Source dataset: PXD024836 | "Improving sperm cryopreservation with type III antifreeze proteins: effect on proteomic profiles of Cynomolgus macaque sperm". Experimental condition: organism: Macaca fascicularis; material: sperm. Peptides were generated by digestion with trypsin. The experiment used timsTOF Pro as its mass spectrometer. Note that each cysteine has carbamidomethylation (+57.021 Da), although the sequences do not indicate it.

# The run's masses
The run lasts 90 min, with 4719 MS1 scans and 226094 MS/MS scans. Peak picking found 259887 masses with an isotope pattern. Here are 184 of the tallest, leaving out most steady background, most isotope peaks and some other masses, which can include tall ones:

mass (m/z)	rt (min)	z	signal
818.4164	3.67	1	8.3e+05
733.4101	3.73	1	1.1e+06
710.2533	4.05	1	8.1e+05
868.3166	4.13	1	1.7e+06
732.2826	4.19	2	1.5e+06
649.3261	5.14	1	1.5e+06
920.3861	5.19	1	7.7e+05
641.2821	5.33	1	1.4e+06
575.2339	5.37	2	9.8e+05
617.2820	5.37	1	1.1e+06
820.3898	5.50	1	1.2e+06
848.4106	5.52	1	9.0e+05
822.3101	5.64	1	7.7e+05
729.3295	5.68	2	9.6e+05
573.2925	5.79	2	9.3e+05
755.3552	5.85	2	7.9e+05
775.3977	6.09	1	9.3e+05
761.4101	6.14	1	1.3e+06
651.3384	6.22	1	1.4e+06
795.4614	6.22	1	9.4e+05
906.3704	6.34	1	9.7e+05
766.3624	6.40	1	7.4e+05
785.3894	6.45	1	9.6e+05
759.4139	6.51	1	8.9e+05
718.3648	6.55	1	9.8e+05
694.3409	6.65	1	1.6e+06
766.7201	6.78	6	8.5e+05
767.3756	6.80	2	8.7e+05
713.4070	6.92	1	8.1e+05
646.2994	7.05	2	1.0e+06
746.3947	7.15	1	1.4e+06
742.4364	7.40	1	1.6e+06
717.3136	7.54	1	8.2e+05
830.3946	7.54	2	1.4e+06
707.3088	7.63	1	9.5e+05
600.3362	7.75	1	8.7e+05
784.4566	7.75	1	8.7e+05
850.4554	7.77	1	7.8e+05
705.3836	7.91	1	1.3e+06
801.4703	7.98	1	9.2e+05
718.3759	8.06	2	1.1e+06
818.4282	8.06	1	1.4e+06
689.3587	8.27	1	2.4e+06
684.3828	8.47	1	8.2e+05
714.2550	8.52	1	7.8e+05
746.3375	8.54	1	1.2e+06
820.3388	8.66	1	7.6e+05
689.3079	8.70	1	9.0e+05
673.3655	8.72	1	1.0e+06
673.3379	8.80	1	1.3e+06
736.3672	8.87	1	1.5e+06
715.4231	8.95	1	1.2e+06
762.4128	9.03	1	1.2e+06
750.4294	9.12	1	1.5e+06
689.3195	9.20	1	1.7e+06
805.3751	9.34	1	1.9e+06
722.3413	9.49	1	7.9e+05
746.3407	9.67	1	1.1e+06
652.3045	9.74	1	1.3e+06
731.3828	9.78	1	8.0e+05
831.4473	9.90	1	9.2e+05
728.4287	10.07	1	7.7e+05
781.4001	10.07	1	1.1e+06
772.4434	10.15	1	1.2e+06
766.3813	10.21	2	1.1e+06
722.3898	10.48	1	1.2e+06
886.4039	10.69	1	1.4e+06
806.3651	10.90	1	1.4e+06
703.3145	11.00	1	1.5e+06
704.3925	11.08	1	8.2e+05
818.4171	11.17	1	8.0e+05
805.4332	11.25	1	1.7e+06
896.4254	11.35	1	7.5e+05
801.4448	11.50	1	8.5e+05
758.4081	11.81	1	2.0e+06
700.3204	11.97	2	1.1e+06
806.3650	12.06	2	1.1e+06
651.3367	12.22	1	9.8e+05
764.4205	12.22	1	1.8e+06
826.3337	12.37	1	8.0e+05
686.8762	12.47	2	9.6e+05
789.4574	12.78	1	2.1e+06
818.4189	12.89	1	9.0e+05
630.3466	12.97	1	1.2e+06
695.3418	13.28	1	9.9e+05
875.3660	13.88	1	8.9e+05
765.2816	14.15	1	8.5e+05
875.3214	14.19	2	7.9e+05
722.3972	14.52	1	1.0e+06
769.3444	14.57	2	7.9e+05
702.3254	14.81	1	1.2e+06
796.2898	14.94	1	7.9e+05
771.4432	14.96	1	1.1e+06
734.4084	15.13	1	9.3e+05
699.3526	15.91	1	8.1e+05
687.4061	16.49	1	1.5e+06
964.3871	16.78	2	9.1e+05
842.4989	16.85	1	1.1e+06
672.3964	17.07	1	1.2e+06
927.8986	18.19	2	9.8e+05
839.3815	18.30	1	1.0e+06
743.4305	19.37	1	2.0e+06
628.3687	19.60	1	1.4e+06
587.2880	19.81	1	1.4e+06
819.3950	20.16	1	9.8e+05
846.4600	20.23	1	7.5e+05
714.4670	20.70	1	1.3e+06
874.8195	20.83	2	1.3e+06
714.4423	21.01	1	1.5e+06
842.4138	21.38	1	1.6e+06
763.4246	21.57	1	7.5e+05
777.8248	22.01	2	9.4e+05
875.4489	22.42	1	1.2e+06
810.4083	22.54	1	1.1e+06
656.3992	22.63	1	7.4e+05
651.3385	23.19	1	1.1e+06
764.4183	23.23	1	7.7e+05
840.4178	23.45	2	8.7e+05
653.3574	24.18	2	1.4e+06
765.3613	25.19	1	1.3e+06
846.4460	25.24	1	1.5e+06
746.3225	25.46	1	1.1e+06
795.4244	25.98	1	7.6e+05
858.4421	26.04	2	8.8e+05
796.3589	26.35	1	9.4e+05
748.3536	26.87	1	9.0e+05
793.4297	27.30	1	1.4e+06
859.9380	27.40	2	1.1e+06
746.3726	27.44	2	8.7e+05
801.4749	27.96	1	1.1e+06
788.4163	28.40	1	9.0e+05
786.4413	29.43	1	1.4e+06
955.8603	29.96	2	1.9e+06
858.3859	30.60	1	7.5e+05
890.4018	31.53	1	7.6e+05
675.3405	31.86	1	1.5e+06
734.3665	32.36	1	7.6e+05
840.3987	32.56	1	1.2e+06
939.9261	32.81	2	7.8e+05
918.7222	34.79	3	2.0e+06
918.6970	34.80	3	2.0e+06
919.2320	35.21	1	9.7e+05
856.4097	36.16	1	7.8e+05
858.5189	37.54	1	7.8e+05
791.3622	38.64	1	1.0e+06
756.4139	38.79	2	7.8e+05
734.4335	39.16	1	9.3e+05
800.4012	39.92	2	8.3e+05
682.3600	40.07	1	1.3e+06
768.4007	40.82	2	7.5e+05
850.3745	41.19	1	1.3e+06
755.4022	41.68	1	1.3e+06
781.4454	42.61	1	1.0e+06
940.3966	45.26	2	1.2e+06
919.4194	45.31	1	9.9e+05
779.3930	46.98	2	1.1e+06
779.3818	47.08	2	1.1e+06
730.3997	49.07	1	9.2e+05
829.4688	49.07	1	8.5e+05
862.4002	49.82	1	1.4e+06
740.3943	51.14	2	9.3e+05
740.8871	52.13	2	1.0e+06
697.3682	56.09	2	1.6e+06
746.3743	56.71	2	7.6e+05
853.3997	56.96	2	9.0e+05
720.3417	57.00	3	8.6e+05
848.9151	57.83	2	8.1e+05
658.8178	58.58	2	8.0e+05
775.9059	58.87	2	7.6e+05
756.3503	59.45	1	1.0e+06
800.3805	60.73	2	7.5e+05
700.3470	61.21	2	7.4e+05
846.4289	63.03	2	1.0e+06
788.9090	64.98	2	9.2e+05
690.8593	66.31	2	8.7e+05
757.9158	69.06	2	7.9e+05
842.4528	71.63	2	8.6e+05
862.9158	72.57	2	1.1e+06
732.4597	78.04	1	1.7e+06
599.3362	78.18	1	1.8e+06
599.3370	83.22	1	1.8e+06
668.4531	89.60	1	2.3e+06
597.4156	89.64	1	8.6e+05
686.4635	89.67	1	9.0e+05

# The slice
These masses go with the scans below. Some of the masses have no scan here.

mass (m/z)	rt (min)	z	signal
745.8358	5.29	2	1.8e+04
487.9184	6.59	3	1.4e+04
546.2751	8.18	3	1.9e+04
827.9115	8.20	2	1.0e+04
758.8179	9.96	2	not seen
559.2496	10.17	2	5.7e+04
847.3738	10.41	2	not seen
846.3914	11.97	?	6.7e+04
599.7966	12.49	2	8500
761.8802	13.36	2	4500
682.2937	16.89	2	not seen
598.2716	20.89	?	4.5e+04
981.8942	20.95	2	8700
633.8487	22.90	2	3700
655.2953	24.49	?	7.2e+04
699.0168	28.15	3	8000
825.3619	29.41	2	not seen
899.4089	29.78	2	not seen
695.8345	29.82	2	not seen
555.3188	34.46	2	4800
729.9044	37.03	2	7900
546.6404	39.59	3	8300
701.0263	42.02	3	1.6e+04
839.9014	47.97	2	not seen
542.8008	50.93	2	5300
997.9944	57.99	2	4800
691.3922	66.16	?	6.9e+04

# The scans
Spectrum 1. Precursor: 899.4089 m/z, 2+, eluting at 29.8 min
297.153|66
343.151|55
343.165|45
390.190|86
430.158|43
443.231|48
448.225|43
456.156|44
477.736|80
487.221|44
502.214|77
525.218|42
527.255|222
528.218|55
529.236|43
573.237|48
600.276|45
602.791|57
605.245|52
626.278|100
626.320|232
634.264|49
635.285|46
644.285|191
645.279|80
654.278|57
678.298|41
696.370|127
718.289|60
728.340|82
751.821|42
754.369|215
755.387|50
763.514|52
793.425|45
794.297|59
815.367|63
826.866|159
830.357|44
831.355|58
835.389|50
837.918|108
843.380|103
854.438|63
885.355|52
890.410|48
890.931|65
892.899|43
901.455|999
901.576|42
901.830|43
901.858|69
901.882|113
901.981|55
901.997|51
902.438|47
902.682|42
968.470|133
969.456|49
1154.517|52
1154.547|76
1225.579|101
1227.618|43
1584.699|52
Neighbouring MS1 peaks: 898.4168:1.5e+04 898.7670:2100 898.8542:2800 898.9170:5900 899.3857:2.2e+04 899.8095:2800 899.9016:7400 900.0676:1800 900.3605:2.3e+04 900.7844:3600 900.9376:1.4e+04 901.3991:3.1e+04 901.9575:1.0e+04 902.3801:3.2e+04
Sequences that fit:
* IGGDTEAWDVQVHDQK (probable, 90%)
Explained peaks: 343.165 (b4) | 390.190 (y3) | 527.255 (y4) | 529.236 (WDVQ internal) | 573.237 (b6) | 626.278 (b7-H2O) | 626.320 (y5) | 644.285 (b7) | 728.340 (y12^2) | 754.369 (y6) | 830.357 (b8) | 890.410 (prec-H2O^2) | 968.470 (y8) | 1154.517 (b11-H2O) | 1154.547 (y9) | 1225.579 (y10)

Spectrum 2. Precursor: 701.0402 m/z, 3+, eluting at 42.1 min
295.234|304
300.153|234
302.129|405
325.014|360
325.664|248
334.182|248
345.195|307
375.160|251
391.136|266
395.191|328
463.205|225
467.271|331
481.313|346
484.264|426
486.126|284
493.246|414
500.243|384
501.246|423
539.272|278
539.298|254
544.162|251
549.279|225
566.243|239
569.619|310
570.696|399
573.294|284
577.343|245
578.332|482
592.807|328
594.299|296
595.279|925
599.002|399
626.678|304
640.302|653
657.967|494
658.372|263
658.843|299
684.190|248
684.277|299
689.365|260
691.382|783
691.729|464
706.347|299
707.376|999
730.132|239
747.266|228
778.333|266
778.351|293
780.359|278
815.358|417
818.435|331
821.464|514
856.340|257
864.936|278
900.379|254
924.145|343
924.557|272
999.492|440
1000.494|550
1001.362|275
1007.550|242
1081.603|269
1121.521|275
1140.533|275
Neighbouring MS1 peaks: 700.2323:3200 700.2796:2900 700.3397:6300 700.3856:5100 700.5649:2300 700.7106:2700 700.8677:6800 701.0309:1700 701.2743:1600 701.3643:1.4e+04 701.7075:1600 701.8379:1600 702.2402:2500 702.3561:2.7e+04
Sequences that fit:
* LINQHTLLFGGDTNPVHPK (uncertain, 45%)
Explained peaks: 345.195 (b6-H2O^2) | 467.271 (b8^2) | 577.343 (y5) | 689.365 (b6-H2O) | 691.382 (y6) | 707.376 (b6)

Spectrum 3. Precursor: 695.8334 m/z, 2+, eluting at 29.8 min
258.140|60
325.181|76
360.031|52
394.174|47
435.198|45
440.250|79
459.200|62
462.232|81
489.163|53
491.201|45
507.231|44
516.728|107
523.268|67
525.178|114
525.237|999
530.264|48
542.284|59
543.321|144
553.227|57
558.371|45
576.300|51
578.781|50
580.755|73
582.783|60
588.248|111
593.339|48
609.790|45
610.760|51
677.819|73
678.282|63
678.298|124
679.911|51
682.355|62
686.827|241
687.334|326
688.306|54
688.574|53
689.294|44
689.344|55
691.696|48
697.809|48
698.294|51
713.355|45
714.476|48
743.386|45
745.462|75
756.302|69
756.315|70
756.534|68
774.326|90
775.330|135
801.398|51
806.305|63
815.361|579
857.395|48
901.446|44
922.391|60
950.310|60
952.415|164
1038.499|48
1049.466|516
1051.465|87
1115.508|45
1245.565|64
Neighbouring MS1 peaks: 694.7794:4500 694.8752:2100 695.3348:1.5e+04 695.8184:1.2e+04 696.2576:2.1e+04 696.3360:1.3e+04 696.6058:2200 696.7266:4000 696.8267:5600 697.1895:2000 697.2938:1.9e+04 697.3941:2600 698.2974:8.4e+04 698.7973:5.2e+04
Sequences that fit:
* EVIPHHSEWEK (secure, 99%)
Explained peaks: 258.140 (y2-H2O) | 462.232 (y3) | 516.728 (y8-NH3^2) | 525.237 (y8^2) | 576.300 (b5) | 588.248 (PHHSE internal) | 678.298 (y5) | 686.827 (prec-H2O^2) | 687.334 (prec-NH3^2) | 713.355 (b6) | 774.326 (PHHSEW internal) | 815.361 (y6) | 952.415 (y7) | 1049.466 (y8) | 1115.508 (b9)

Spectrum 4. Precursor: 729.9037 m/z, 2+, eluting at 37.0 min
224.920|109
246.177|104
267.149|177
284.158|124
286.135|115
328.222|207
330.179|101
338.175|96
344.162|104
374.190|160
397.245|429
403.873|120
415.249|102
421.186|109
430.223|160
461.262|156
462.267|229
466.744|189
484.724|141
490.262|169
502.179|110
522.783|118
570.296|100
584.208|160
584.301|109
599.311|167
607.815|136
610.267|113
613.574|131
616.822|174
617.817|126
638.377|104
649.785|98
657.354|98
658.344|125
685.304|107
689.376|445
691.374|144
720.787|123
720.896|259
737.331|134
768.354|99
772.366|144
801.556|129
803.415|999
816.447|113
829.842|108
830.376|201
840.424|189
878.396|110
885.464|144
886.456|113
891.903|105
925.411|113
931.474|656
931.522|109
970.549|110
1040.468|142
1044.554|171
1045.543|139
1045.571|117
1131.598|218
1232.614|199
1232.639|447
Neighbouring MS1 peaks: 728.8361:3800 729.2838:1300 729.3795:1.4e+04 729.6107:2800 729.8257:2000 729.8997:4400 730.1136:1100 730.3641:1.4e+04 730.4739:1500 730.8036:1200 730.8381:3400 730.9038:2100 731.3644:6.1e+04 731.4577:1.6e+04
Sequences that fit:
* LITSLQNDINTVK (secure, 99%)
Explained peaks: 246.177 (y2) | 328.222 (b3) | 397.245 (b4-H2O) | 415.249 (b4) | 430.223 (TSLQ internal) | 461.262 (y4) | 522.783 (y9^2) | 607.815 (y11-H2O^2) | 616.822 (y11^2) | 638.377 (b6-H2O) | 689.376 (y6) | 720.896 (prec-H2O^2) | 803.415 (y7) | 885.464 (b8) | 931.474 (y8) | 1044.554 (y9) | 1131.598 (y10) | 1232.639 (y11)

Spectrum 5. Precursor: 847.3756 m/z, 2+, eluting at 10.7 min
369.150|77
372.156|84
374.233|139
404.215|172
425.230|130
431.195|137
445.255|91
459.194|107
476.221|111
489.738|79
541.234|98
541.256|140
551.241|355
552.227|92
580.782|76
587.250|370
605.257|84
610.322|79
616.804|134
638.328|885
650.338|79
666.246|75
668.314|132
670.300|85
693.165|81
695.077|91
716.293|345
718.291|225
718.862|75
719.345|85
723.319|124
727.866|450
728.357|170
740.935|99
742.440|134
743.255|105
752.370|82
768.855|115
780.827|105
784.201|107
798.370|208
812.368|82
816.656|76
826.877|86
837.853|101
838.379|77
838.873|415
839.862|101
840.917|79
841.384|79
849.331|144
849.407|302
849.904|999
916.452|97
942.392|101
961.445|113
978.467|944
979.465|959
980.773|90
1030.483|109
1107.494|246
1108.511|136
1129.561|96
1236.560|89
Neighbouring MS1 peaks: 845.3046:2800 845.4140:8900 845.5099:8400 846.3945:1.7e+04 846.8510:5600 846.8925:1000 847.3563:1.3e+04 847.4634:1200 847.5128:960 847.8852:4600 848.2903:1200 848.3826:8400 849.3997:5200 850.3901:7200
Sequences that fit:
* ASGGWQEPENPHTQR (favoured, 75%)
Explained peaks: 404.215 (y3) | 459.194 (b5) | 489.738 (y8^2) | 541.234 (WQEP internal) | 587.250 (b6) | 638.328 (y5) | 716.293 (b7) | 752.370 (y6) | 838.379 (prec-H2O^2) | 838.873 (prec-NH3^2) | 942.392 (b9) | 961.445 (y8-NH3) | 978.467 (y8) | 979.465 (y8+i) | 1107.494 (y9)

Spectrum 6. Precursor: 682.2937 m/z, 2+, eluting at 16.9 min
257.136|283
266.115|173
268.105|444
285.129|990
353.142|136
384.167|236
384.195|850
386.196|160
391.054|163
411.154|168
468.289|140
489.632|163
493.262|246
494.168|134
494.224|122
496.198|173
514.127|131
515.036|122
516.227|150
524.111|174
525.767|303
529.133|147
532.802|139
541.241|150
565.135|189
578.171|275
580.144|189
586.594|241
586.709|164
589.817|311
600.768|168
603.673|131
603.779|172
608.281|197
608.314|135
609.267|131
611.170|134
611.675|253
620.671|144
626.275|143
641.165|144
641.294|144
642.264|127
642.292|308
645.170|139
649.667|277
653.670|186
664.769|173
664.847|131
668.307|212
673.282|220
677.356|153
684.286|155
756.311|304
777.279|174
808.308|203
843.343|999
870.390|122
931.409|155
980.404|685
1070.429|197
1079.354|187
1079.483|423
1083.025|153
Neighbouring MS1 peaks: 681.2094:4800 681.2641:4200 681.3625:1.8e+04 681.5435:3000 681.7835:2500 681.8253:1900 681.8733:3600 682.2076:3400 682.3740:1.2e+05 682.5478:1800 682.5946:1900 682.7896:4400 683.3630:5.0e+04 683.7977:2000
Sequences that fit:
* FHVHSDFSMEK (probable, 90%)
Explained peaks: 257.136 (a2) | 285.129 (b2) | 384.195 (b3) | 494.224 (y4) | 608.281 (b5) | 609.267 (b10^2) | 641.294 (y5) | 756.311 (y6) | 843.343 (y7) | 870.390 (b7) | 980.404 (y8) | 1070.429 (b9-H2O) | 1079.483 (y9)

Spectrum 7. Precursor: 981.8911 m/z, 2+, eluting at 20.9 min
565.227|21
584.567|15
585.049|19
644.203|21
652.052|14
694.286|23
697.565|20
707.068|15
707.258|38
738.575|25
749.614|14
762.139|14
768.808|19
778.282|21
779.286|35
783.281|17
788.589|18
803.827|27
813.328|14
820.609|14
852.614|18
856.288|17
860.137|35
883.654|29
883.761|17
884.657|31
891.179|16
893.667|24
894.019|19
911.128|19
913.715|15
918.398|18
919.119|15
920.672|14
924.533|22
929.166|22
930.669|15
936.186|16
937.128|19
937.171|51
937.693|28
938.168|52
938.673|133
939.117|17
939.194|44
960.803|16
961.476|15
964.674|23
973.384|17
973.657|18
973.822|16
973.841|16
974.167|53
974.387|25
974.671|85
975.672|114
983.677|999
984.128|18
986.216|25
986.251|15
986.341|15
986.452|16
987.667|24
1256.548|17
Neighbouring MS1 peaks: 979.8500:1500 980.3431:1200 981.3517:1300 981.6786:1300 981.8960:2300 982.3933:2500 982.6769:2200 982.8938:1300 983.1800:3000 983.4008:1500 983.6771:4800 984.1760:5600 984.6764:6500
Sequences that fit:
* PSGDAHQSEYIAPCDCR (uncertain, 50%)
Explained peaks: 565.227 (b6) | 778.282 (y6) | 803.827 (y13^2) | 973.384 (prec-NH3^2) | 1256.548 (b12)

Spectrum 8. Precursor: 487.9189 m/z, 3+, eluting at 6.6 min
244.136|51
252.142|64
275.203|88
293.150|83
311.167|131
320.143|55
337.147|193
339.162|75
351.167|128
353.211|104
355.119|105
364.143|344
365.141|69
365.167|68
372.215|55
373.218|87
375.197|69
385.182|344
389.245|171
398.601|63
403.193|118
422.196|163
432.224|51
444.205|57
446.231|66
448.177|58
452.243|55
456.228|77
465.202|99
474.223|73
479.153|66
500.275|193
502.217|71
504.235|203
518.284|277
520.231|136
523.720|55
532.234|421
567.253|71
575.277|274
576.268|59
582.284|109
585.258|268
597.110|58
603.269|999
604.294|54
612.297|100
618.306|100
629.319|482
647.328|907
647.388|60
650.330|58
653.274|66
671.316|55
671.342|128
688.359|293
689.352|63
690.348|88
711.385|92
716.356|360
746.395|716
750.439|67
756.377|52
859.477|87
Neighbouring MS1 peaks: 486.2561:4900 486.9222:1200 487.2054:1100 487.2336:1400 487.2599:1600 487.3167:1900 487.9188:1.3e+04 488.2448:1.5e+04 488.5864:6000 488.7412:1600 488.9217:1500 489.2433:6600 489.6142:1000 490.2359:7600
Sequences that fit:
* (pyro)-EKYEAIVEENKK (favoured, 70%)
Explained peaks: 275.203 (y2) | 364.143 (YEA internal) | 375.197 (a3) | 385.182 (b3-H2O) | 389.245 (y3) | 403.193 (b3) | 500.275 (y4-H2O) | 504.235 (a4) | 518.284 (y4) | 532.234 (b4) | 575.277 (a5) | 585.258 (b5-H2O) | 603.269 (b5) | 629.319 (y5-H2O) | 647.328 (y5) | 688.359 (a6) | 716.356 (b6) | 746.395 (y6) | 859.477 (y7)

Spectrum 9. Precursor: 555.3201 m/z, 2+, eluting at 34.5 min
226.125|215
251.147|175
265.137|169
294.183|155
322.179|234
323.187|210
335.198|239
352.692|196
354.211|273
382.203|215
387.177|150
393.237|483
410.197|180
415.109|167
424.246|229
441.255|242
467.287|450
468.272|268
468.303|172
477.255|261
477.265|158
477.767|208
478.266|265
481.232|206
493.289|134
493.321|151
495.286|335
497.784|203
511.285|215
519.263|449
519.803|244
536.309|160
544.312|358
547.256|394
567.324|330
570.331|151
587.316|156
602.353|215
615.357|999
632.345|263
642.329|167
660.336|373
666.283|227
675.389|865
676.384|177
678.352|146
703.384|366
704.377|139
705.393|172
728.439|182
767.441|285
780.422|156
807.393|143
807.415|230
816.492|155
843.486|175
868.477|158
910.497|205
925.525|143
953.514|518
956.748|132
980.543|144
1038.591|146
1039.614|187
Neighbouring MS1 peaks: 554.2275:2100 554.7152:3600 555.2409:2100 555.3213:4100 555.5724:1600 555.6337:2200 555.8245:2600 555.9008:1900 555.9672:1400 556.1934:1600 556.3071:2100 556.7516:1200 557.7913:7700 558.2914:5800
Sequences that fit:
* ALT(-h2o)GGIAHLFK (favoured, 80%)
Explained peaks: 294.183 (y2) | 354.211 (a5) | 382.203 (b5) | 393.237 (y7^2) | 495.286 (b6) | 511.285 (y10-NH3^2) | 519.803 (y10^2) | 544.312 (y4) | 615.357 (y5) | 675.389 (a8) | 703.384 (b8) | 728.439 (y6) | 925.525 (y9) | 1038.591 (y10)

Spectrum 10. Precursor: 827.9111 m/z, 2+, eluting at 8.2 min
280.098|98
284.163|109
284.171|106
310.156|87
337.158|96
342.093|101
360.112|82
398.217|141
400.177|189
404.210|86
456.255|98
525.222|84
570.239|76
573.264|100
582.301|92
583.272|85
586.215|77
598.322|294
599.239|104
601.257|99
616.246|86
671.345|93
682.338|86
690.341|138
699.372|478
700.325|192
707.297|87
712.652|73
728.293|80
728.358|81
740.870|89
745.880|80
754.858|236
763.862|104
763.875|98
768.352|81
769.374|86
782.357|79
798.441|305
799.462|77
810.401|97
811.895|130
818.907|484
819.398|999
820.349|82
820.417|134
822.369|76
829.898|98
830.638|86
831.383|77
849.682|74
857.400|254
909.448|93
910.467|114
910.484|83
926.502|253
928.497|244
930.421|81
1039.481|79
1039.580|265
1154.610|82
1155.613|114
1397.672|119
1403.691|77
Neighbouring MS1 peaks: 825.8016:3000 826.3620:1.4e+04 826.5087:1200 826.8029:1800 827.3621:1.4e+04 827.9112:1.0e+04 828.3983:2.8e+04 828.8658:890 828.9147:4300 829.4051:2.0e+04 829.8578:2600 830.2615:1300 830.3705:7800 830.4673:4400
Sequences that fit:
* EKENDLQVTSLNHK (secure, 99%)
Explained peaks: 284.171 (y2) | 398.217 (y3) | 598.322 (y5) | 599.239 (b5-NH3) | 616.246 (b5) | 682.338 (y6-NH3) | 690.341 (y12-H2O^2) | 699.372 (y6) | 745.880 (b13-H2O^2) | 754.858 (b13^2) | 798.441 (y7) | 818.907 (prec-H2O^2) | 819.398 (prec-NH3^2) | 857.400 (b7) | 926.502 (y8) | 1039.481 (b9-H2O) | 1039.580 (y9) | 1154.610 (y10) | 1155.613 (y10+i) | 1397.672 (y12)

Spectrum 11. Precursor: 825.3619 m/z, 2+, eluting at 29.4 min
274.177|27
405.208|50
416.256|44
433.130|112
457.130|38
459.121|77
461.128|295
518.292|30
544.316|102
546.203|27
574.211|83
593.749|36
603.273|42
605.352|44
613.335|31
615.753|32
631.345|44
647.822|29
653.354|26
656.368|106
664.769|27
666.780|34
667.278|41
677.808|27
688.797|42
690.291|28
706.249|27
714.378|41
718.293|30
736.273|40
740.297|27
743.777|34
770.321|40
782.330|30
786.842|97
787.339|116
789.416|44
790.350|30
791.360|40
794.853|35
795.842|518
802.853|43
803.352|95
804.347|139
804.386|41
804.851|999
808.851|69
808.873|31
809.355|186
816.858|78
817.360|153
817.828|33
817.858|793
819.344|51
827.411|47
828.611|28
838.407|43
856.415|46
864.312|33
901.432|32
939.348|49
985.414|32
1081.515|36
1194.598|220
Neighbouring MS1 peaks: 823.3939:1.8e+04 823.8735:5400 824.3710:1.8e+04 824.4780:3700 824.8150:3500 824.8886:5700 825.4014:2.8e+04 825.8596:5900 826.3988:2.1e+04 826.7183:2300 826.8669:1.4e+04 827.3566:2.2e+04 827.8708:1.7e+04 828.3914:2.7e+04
Sequences that fit: no peptide assigned

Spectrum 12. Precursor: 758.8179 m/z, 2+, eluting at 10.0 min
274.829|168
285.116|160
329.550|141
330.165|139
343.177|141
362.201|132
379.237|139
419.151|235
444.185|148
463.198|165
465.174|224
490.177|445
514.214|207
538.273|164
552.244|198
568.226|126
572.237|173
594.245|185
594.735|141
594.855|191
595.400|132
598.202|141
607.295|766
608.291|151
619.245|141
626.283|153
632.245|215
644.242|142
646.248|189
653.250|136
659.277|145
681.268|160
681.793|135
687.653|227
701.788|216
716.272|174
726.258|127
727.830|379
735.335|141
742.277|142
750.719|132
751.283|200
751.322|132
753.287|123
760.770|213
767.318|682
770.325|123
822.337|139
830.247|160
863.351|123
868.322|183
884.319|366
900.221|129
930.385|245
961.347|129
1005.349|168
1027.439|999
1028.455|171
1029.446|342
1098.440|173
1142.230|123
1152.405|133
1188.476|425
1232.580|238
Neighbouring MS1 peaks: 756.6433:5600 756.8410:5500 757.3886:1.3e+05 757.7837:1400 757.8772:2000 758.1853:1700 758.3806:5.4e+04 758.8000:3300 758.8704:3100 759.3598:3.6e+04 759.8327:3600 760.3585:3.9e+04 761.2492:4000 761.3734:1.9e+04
Sequences that fit:
* SIECPYCSSASQK (probable, 90%)
Explained peaks: 330.165 (b3) | 362.201 (y3) | 594.245 (y10^2) | 607.295 (y6) | 767.318 (y7) | 930.385 (y8) | 1027.439 (y9)

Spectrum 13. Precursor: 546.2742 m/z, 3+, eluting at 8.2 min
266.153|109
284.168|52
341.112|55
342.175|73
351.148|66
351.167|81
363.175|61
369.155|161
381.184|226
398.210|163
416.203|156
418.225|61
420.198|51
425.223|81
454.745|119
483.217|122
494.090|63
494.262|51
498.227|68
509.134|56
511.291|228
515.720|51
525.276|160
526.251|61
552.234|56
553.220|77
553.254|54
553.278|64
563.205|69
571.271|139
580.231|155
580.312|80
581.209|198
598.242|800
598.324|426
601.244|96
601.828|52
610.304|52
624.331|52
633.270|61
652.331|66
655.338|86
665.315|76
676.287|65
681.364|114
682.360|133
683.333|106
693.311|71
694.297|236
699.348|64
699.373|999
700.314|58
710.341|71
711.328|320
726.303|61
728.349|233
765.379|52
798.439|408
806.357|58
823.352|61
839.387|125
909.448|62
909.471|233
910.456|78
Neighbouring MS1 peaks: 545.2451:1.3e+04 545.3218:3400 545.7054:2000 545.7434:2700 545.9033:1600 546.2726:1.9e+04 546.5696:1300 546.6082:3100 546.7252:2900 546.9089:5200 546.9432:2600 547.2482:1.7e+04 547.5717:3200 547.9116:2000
Compared with scan 10, the neutral mass is about 18.01 Da lighter. Shared peaks include that scan's y2, y3, y5, y6 and y7. Moved by the same mass: scan 10's b5 to 598.242, b7 to 839.387.
Sequences that fit:
* E(-h2o)KENDLQVTSLNHK (favoured, 70%)
* EKE(-h2o)NDLQVTSLNHK (outside chance, 10%)
* EKEND(-h2o)LQVTSLNHK (outside chance, 5%)
Positional isomers that this scan does not fully resolve.
Explained peaks (first sequence): 284.168 (y2) | 351.167 (b3-H2O) | 381.184 (y3-NH3) | 398.210 (y3) | 420.198 (b7^2) | 454.745 (y8-H2O^2) | 483.217 (b4) | 494.262 (y4-NH3) | 511.291 (y4) | 580.231 (b5-H2O) | 580.312 (y5-H2O) | 581.209 (b5-NH3) | 598.242 (b5) | 598.324 (y5) | 681.364 (y6-H2O) | 683.333 (a6) | 693.311 (b6-H2O) | 694.297 (b6-NH3) | 699.348 (y12^2) | 699.373 (y6) | 711.328 (b6) | 798.439 (y7) | 839.387 (b7) | 909.471 (y8-NH3)

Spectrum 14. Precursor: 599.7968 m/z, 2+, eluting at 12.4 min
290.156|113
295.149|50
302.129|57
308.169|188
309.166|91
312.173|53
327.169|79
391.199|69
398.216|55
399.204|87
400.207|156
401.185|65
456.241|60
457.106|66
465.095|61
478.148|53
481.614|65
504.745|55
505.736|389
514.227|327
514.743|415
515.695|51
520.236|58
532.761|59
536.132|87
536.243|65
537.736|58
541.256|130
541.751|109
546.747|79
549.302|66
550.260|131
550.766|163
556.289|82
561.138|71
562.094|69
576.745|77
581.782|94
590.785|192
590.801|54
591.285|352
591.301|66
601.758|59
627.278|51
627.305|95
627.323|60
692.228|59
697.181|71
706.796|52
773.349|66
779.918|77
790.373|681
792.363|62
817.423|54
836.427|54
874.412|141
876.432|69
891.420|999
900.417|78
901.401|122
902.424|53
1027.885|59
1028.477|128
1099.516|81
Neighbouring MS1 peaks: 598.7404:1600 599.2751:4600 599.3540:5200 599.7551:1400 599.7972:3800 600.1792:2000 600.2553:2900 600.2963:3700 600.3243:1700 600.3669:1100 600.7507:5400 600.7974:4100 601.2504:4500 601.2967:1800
Sequences that fit:
* VAHTYLDSHR (secure, 99%)
Explained peaks: 290.156 (b3-H2O) | 295.149 (y2-NH3) | 308.169 (b3) | 312.173 (y2) | 391.199 (b4-H2O) | 399.204 (y3) | 505.736 (y8-H2O^2) | 514.227 (y4) | 514.743 (y8^2) | 541.256 (y9-H2O^2) | 541.751 (y9-NH3^2) | 550.260 (y9^2) | 550.766 (y9^2+i) | 590.785 (prec-H2O^2) | 591.285 (prec-NH3^2) | 773.349 (y6-NH3) | 790.373 (y6) | 891.420 (y7) | 1028.477 (y8) | 1099.516 (y9)

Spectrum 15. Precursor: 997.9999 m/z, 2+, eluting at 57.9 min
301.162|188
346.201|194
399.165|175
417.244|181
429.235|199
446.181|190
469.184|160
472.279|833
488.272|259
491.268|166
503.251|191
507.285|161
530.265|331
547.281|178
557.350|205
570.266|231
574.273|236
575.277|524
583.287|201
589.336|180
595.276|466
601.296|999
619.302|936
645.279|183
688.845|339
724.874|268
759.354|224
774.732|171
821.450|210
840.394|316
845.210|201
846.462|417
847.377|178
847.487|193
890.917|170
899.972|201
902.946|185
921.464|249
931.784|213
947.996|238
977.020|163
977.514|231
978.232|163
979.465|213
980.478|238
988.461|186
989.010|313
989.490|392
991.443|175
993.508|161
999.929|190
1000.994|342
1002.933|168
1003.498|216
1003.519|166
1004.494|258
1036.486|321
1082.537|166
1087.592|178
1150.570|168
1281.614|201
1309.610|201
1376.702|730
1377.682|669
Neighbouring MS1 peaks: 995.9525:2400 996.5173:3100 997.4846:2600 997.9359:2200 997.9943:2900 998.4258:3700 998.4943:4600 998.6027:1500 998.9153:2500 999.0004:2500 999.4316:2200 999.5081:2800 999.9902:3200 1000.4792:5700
Sequences that fit:
* TLTTMAPYLSTEDVPLSR (uncertain, 60%)
Explained peaks: 472.279 (y4) | 530.265 (b5-H2O) | 601.296 (b6-H2O) | 619.302 (b6) | 688.845 (y12^2) | 840.394 (y15^2) | 890.917 (y16^2) | 989.490 (prec-NH3^2) | 1003.498 (y9) | 1004.494 (y9+i) | 1281.614 (a12) | 1309.610 (b12) | 1376.702 (y12)

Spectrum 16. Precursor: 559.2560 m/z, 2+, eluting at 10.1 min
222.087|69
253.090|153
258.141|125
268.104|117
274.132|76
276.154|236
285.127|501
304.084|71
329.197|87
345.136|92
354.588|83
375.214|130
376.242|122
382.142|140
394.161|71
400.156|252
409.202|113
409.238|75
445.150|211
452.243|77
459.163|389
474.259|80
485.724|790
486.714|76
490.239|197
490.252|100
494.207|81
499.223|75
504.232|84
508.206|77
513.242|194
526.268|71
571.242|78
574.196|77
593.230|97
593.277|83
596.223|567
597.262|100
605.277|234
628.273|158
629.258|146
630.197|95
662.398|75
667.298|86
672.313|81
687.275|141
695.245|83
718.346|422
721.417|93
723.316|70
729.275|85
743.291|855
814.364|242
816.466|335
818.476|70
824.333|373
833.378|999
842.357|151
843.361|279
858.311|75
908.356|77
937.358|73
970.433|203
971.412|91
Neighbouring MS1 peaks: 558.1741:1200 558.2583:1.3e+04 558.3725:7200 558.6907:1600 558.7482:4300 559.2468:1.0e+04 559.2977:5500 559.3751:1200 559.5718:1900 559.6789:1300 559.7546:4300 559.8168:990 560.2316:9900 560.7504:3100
Sequences that fit:
* FHDIDDVEK (secure, 99%)
Explained peaks: 258.141 (y2-H2O) | 276.154 (y2) | 285.127 (b2) | 375.214 (y3) | 382.142 (b3-H2O) | 400.156 (b3) | 485.724 (y8^2) | 490.252 (y4) | 513.242 (b4) | 605.277 (y5) | 628.273 (b5) | 718.346 (y6) | 743.291 (b6) | 814.364 (a7) | 833.378 (y7) | 842.357 (b7) | 970.433 (y8) | 971.412 (b8)

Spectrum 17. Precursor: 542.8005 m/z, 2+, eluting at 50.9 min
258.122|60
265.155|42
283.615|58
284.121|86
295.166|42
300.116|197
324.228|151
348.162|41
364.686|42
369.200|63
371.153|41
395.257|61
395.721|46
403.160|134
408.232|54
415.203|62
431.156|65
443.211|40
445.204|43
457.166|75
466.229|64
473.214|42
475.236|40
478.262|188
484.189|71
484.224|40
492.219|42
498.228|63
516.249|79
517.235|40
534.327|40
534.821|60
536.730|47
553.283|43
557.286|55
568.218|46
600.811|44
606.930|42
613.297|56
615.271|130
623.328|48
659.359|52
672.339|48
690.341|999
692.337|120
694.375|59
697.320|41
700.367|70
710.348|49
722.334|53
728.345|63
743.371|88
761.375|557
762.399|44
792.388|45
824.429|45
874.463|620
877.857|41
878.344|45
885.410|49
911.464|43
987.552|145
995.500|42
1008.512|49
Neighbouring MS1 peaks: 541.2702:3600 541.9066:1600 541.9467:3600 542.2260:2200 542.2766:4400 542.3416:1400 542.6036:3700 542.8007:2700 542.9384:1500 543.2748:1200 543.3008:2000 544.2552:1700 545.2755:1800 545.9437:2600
Sequences that fit:
* PLLAPDSMLK (secure, 99%)
Explained peaks: 284.121 (APD internal) | 300.116 (PDS internal) | 324.228 (b3) | 371.153 (APDS internal) | 395.257 (b4) | 431.156 (PDSM internal) | 478.262 (y4) | 672.339 (y6-H2O) | 690.341 (y6) | 694.375 (b7) | 743.371 (y7-H2O) | 761.375 (y7) | 874.463 (y8) | 987.552 (y9)

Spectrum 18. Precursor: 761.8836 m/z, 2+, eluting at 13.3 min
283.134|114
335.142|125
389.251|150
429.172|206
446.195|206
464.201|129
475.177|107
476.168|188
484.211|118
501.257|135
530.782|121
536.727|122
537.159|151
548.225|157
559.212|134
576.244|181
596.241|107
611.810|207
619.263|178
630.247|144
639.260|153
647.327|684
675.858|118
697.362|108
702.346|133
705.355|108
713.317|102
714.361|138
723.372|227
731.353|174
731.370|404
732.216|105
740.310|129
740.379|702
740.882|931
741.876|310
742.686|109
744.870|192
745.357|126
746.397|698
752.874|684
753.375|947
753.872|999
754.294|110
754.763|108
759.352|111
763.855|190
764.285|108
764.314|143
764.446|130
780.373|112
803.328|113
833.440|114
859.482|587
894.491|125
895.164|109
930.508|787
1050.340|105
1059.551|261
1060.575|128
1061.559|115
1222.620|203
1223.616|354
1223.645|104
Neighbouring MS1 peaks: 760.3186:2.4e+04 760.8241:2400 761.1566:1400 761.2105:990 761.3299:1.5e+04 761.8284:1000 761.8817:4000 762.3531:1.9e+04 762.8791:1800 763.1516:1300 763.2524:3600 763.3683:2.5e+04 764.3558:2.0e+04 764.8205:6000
Sequences that fit:
* EK(carb)YEAIVEENKK (probable, 90%)
Explained peaks: 283.134 (b2-H2O) | 389.251 (y3) | 446.195 (b3-H2O) | 464.201 (b3) | 501.257 (y4-NH3) | 611.810 (y10^2) | 647.327 (y5) | 697.362 (y11^2) | 746.397 (y6) | 752.874 (prec-H2O^2) | 753.375 (prec-NH3^2) | 753.872 (prec-NH3^2+i) | 759.352 (b6-H2O) | 859.482 (y7) | 930.508 (y8) | 1059.551 (y9) | 1222.620 (y10)

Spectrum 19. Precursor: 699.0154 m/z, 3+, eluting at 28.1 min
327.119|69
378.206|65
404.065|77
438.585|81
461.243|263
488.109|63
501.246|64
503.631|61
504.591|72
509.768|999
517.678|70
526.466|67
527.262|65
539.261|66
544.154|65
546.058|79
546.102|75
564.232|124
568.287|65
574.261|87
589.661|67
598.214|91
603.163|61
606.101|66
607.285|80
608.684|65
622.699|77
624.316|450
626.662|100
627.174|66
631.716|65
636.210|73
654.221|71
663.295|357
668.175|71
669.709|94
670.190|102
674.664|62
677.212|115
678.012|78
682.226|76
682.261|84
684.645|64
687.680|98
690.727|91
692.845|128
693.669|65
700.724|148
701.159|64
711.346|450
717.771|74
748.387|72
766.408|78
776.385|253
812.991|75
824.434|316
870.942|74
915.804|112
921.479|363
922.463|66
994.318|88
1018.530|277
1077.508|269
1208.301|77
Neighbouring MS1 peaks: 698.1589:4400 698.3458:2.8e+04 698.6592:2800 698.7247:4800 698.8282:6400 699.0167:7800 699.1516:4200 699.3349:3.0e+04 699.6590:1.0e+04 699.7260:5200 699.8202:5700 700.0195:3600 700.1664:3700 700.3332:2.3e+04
Sequences that fit:
* PEEHAVLVSDPPLSPHTNR (probable, 90%)
Explained peaks: 461.243 (y8^2) | 509.768 (y9^2) | 527.262 (y4) | 539.261 (b10^2) | 564.232 (b5) | 607.285 (y5-NH3) | 624.316 (y5) | 663.295 (b6) | 692.845 (b13^2) | 711.346 (y6) | 748.387 (a7) | 766.408 (y14^2) | 776.385 (b7) | 824.434 (y7) | 921.479 (y8) | 1018.530 (y9) | 1077.508 (b10)

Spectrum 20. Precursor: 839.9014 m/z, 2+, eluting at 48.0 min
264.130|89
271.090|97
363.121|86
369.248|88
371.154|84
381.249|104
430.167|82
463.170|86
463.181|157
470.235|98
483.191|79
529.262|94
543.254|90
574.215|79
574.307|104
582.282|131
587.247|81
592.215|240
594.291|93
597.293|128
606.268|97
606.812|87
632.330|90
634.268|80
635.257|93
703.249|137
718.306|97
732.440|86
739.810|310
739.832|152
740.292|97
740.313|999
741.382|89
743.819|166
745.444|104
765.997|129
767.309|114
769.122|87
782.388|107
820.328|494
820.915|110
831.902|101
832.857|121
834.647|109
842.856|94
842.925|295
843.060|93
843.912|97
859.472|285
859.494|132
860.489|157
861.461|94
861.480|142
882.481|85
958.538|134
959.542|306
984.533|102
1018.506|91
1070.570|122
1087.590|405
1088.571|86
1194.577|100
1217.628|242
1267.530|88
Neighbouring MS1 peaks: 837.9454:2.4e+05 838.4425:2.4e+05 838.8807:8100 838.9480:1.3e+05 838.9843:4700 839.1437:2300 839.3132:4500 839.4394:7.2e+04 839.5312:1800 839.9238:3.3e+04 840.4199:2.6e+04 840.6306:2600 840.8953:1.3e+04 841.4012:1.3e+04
Sequences that fit:
* GEEFEEVNSADLVLK (probable, 90%)
Explained peaks: 463.181 (b4) | 574.215 (b5-H2O) | 592.215 (b5) | 703.249 (b6-H2O) | 745.444 (y7) | 820.328 (b7) | 859.494 (y8) | 958.538 (y9) | 1070.570 (y10-NH3) | 1087.590 (y10)

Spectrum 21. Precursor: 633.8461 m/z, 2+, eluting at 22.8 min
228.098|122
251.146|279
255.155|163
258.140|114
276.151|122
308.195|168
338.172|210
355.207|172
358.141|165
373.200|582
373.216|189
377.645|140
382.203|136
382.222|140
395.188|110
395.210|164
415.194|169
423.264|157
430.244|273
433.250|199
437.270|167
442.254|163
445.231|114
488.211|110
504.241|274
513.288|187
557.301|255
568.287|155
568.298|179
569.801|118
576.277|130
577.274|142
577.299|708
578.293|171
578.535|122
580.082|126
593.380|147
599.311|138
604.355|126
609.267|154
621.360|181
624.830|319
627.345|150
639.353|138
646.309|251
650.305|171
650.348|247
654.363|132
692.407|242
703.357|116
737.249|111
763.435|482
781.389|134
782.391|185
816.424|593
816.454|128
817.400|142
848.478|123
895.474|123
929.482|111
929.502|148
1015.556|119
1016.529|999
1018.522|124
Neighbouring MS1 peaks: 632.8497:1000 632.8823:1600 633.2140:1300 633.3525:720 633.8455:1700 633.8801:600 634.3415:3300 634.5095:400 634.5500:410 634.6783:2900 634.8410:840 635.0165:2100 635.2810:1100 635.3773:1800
Sequences that fit:
* LHSLGLAAMPEK (probable, 90%)
Explained peaks: 251.146 (b2) | 258.140 (y2-H2O) | 276.151 (y2) | 338.172 (b3) | 373.200 (y3) | 373.216 (b8-H2O^2) | 382.222 (b8^2) | 433.250 (b4-H2O) | 504.241 (y4) | 568.298 (y11-H2O^2) | 577.299 (y11^2) | 621.360 (b6) | 624.830 (prec-H2O^2) | 646.309 (y6) | 692.407 (b7) | 763.435 (b8) | 816.424 (y8) | 929.502 (y9) | 1016.529 (y10)

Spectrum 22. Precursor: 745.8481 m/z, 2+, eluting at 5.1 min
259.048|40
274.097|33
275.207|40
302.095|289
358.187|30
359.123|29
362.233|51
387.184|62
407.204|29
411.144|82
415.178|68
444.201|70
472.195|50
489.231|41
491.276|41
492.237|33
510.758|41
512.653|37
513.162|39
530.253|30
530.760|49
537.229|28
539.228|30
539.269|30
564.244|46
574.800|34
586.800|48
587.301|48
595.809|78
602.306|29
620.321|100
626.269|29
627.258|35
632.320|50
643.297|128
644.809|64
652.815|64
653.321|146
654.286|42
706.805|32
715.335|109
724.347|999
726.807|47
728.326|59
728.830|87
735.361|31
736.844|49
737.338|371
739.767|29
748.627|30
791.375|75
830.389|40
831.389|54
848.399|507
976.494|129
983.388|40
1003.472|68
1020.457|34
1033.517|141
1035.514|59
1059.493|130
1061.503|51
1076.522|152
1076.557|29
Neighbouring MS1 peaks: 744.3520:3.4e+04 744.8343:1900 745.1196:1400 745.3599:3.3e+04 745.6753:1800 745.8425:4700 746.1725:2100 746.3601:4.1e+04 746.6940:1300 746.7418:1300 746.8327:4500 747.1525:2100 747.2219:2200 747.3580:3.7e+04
Sequences that fit:
* ADDLGK(carb)GGNEESKK (probable, 90%)
Explained peaks: 274.097 (a3) | 275.207 (y2) | 302.095 (b3) | 362.233 (y3) | 387.184 (y7-H2O^2) | 415.178 (b4) | 444.201 (a5) | 472.195 (b5) | 491.276 (y4) | 530.253 (y10-NH3^2) | 586.800 (y11-NH3^2) | 587.301 (y11-NH3^2+i) | 602.306 (y5-H2O) | 620.321 (y5) | 626.269 (b6-NH3) | 643.297 (b6) | 652.815 (y12^2) | 736.844 (prec-H2O^2) | 737.338 (prec-NH3^2) | 791.375 (y7) | 830.389 (y8-H2O) | 831.389 (y8-NH3) | 848.399 (y8) | 983.388 (b10-NH3) | 1059.493 (y10-NH3) | 1076.522 (y10)

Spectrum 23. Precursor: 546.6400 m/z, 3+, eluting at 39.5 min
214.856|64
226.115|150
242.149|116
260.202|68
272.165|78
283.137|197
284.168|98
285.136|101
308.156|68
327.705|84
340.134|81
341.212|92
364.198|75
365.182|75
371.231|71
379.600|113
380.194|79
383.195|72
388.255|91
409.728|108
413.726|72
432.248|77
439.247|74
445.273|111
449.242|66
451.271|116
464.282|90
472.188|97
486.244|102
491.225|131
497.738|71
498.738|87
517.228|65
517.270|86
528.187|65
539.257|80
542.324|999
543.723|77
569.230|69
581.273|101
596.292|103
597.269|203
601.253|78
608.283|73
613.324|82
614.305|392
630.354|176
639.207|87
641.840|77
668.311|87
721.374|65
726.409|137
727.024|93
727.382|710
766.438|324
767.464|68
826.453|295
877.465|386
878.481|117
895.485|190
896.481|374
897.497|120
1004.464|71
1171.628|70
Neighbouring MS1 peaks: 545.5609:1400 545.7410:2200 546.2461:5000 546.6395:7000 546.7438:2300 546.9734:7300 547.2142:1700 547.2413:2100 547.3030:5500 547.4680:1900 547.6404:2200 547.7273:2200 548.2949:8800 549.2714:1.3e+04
Sequences that fit:
* LKPQYLEE(-h2o)LPGQLK (favoured, 70%)
* LKPQYLE(-h2o)ELPGQLK (outside chance, 20%)
Positional isomers that this scan does not fully resolve.
Explained peaks (first sequence): 260.202 (y2) | 283.137 (PGQ internal) | 371.231 (y3-NH3) | 388.255 (y3) | 439.247 (y8-H2O^2) | 445.273 (y4) | 517.228 (YLEE(-h2o) internal) | 517.270 (KPQY internal) | 542.324 (y5) | 613.324 (b5-NH3) | 630.354 (b5) | 641.840 (y11-NH3^2) | 726.409 (b6-NH3) | 766.438 (y7) | 877.465 (y8-H2O) | 895.485 (y8) | 1171.628 (y10)

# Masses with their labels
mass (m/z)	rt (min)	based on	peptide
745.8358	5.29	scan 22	ADDLGK(carb)GGNEESKK
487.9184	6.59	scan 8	(pyro)-EKYEAIVEENKK (uncertain)
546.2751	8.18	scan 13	E(-h2o)KENDLQVTSLNHK (site uncertain)
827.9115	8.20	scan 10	EKENDLQVTSLNHK
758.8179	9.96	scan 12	SIECPYCSSASQK
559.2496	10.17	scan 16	FHDIDDVEK
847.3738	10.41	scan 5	ASGGWQEPENPHTQR (uncertain)
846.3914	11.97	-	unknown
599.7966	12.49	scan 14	VAHTYLDSHR
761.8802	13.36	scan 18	EK(carb)YEAIVEENKK
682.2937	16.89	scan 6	FHVHSDFSMEK
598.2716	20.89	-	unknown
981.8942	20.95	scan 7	PSGDAHQSEYIAPCDCR (uncertain)
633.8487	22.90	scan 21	LHSLGLAAMPEK
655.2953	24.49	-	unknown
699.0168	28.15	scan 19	PEEHAVLVSDPPLSPHTNR
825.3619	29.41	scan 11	unknown
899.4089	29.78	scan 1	IGGDTEAWDVQVHDQK
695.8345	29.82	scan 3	EVIPHHSEWEK
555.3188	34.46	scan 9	ALT(-h2o)GGIAHLFK (uncertain)
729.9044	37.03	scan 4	LITSLQNDINTVK
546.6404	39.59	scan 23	LKPQYLEE(-h2o)LPGQLK (site uncertain)
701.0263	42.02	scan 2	LINQHTLLFGGDTNPVHPK (only a guess)
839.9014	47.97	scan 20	GEEFEEVNSADLVLK
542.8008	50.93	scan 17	PLLAPDSMLK
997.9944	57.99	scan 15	TLTTMAPYLSTEDVPLSR (uncertain)
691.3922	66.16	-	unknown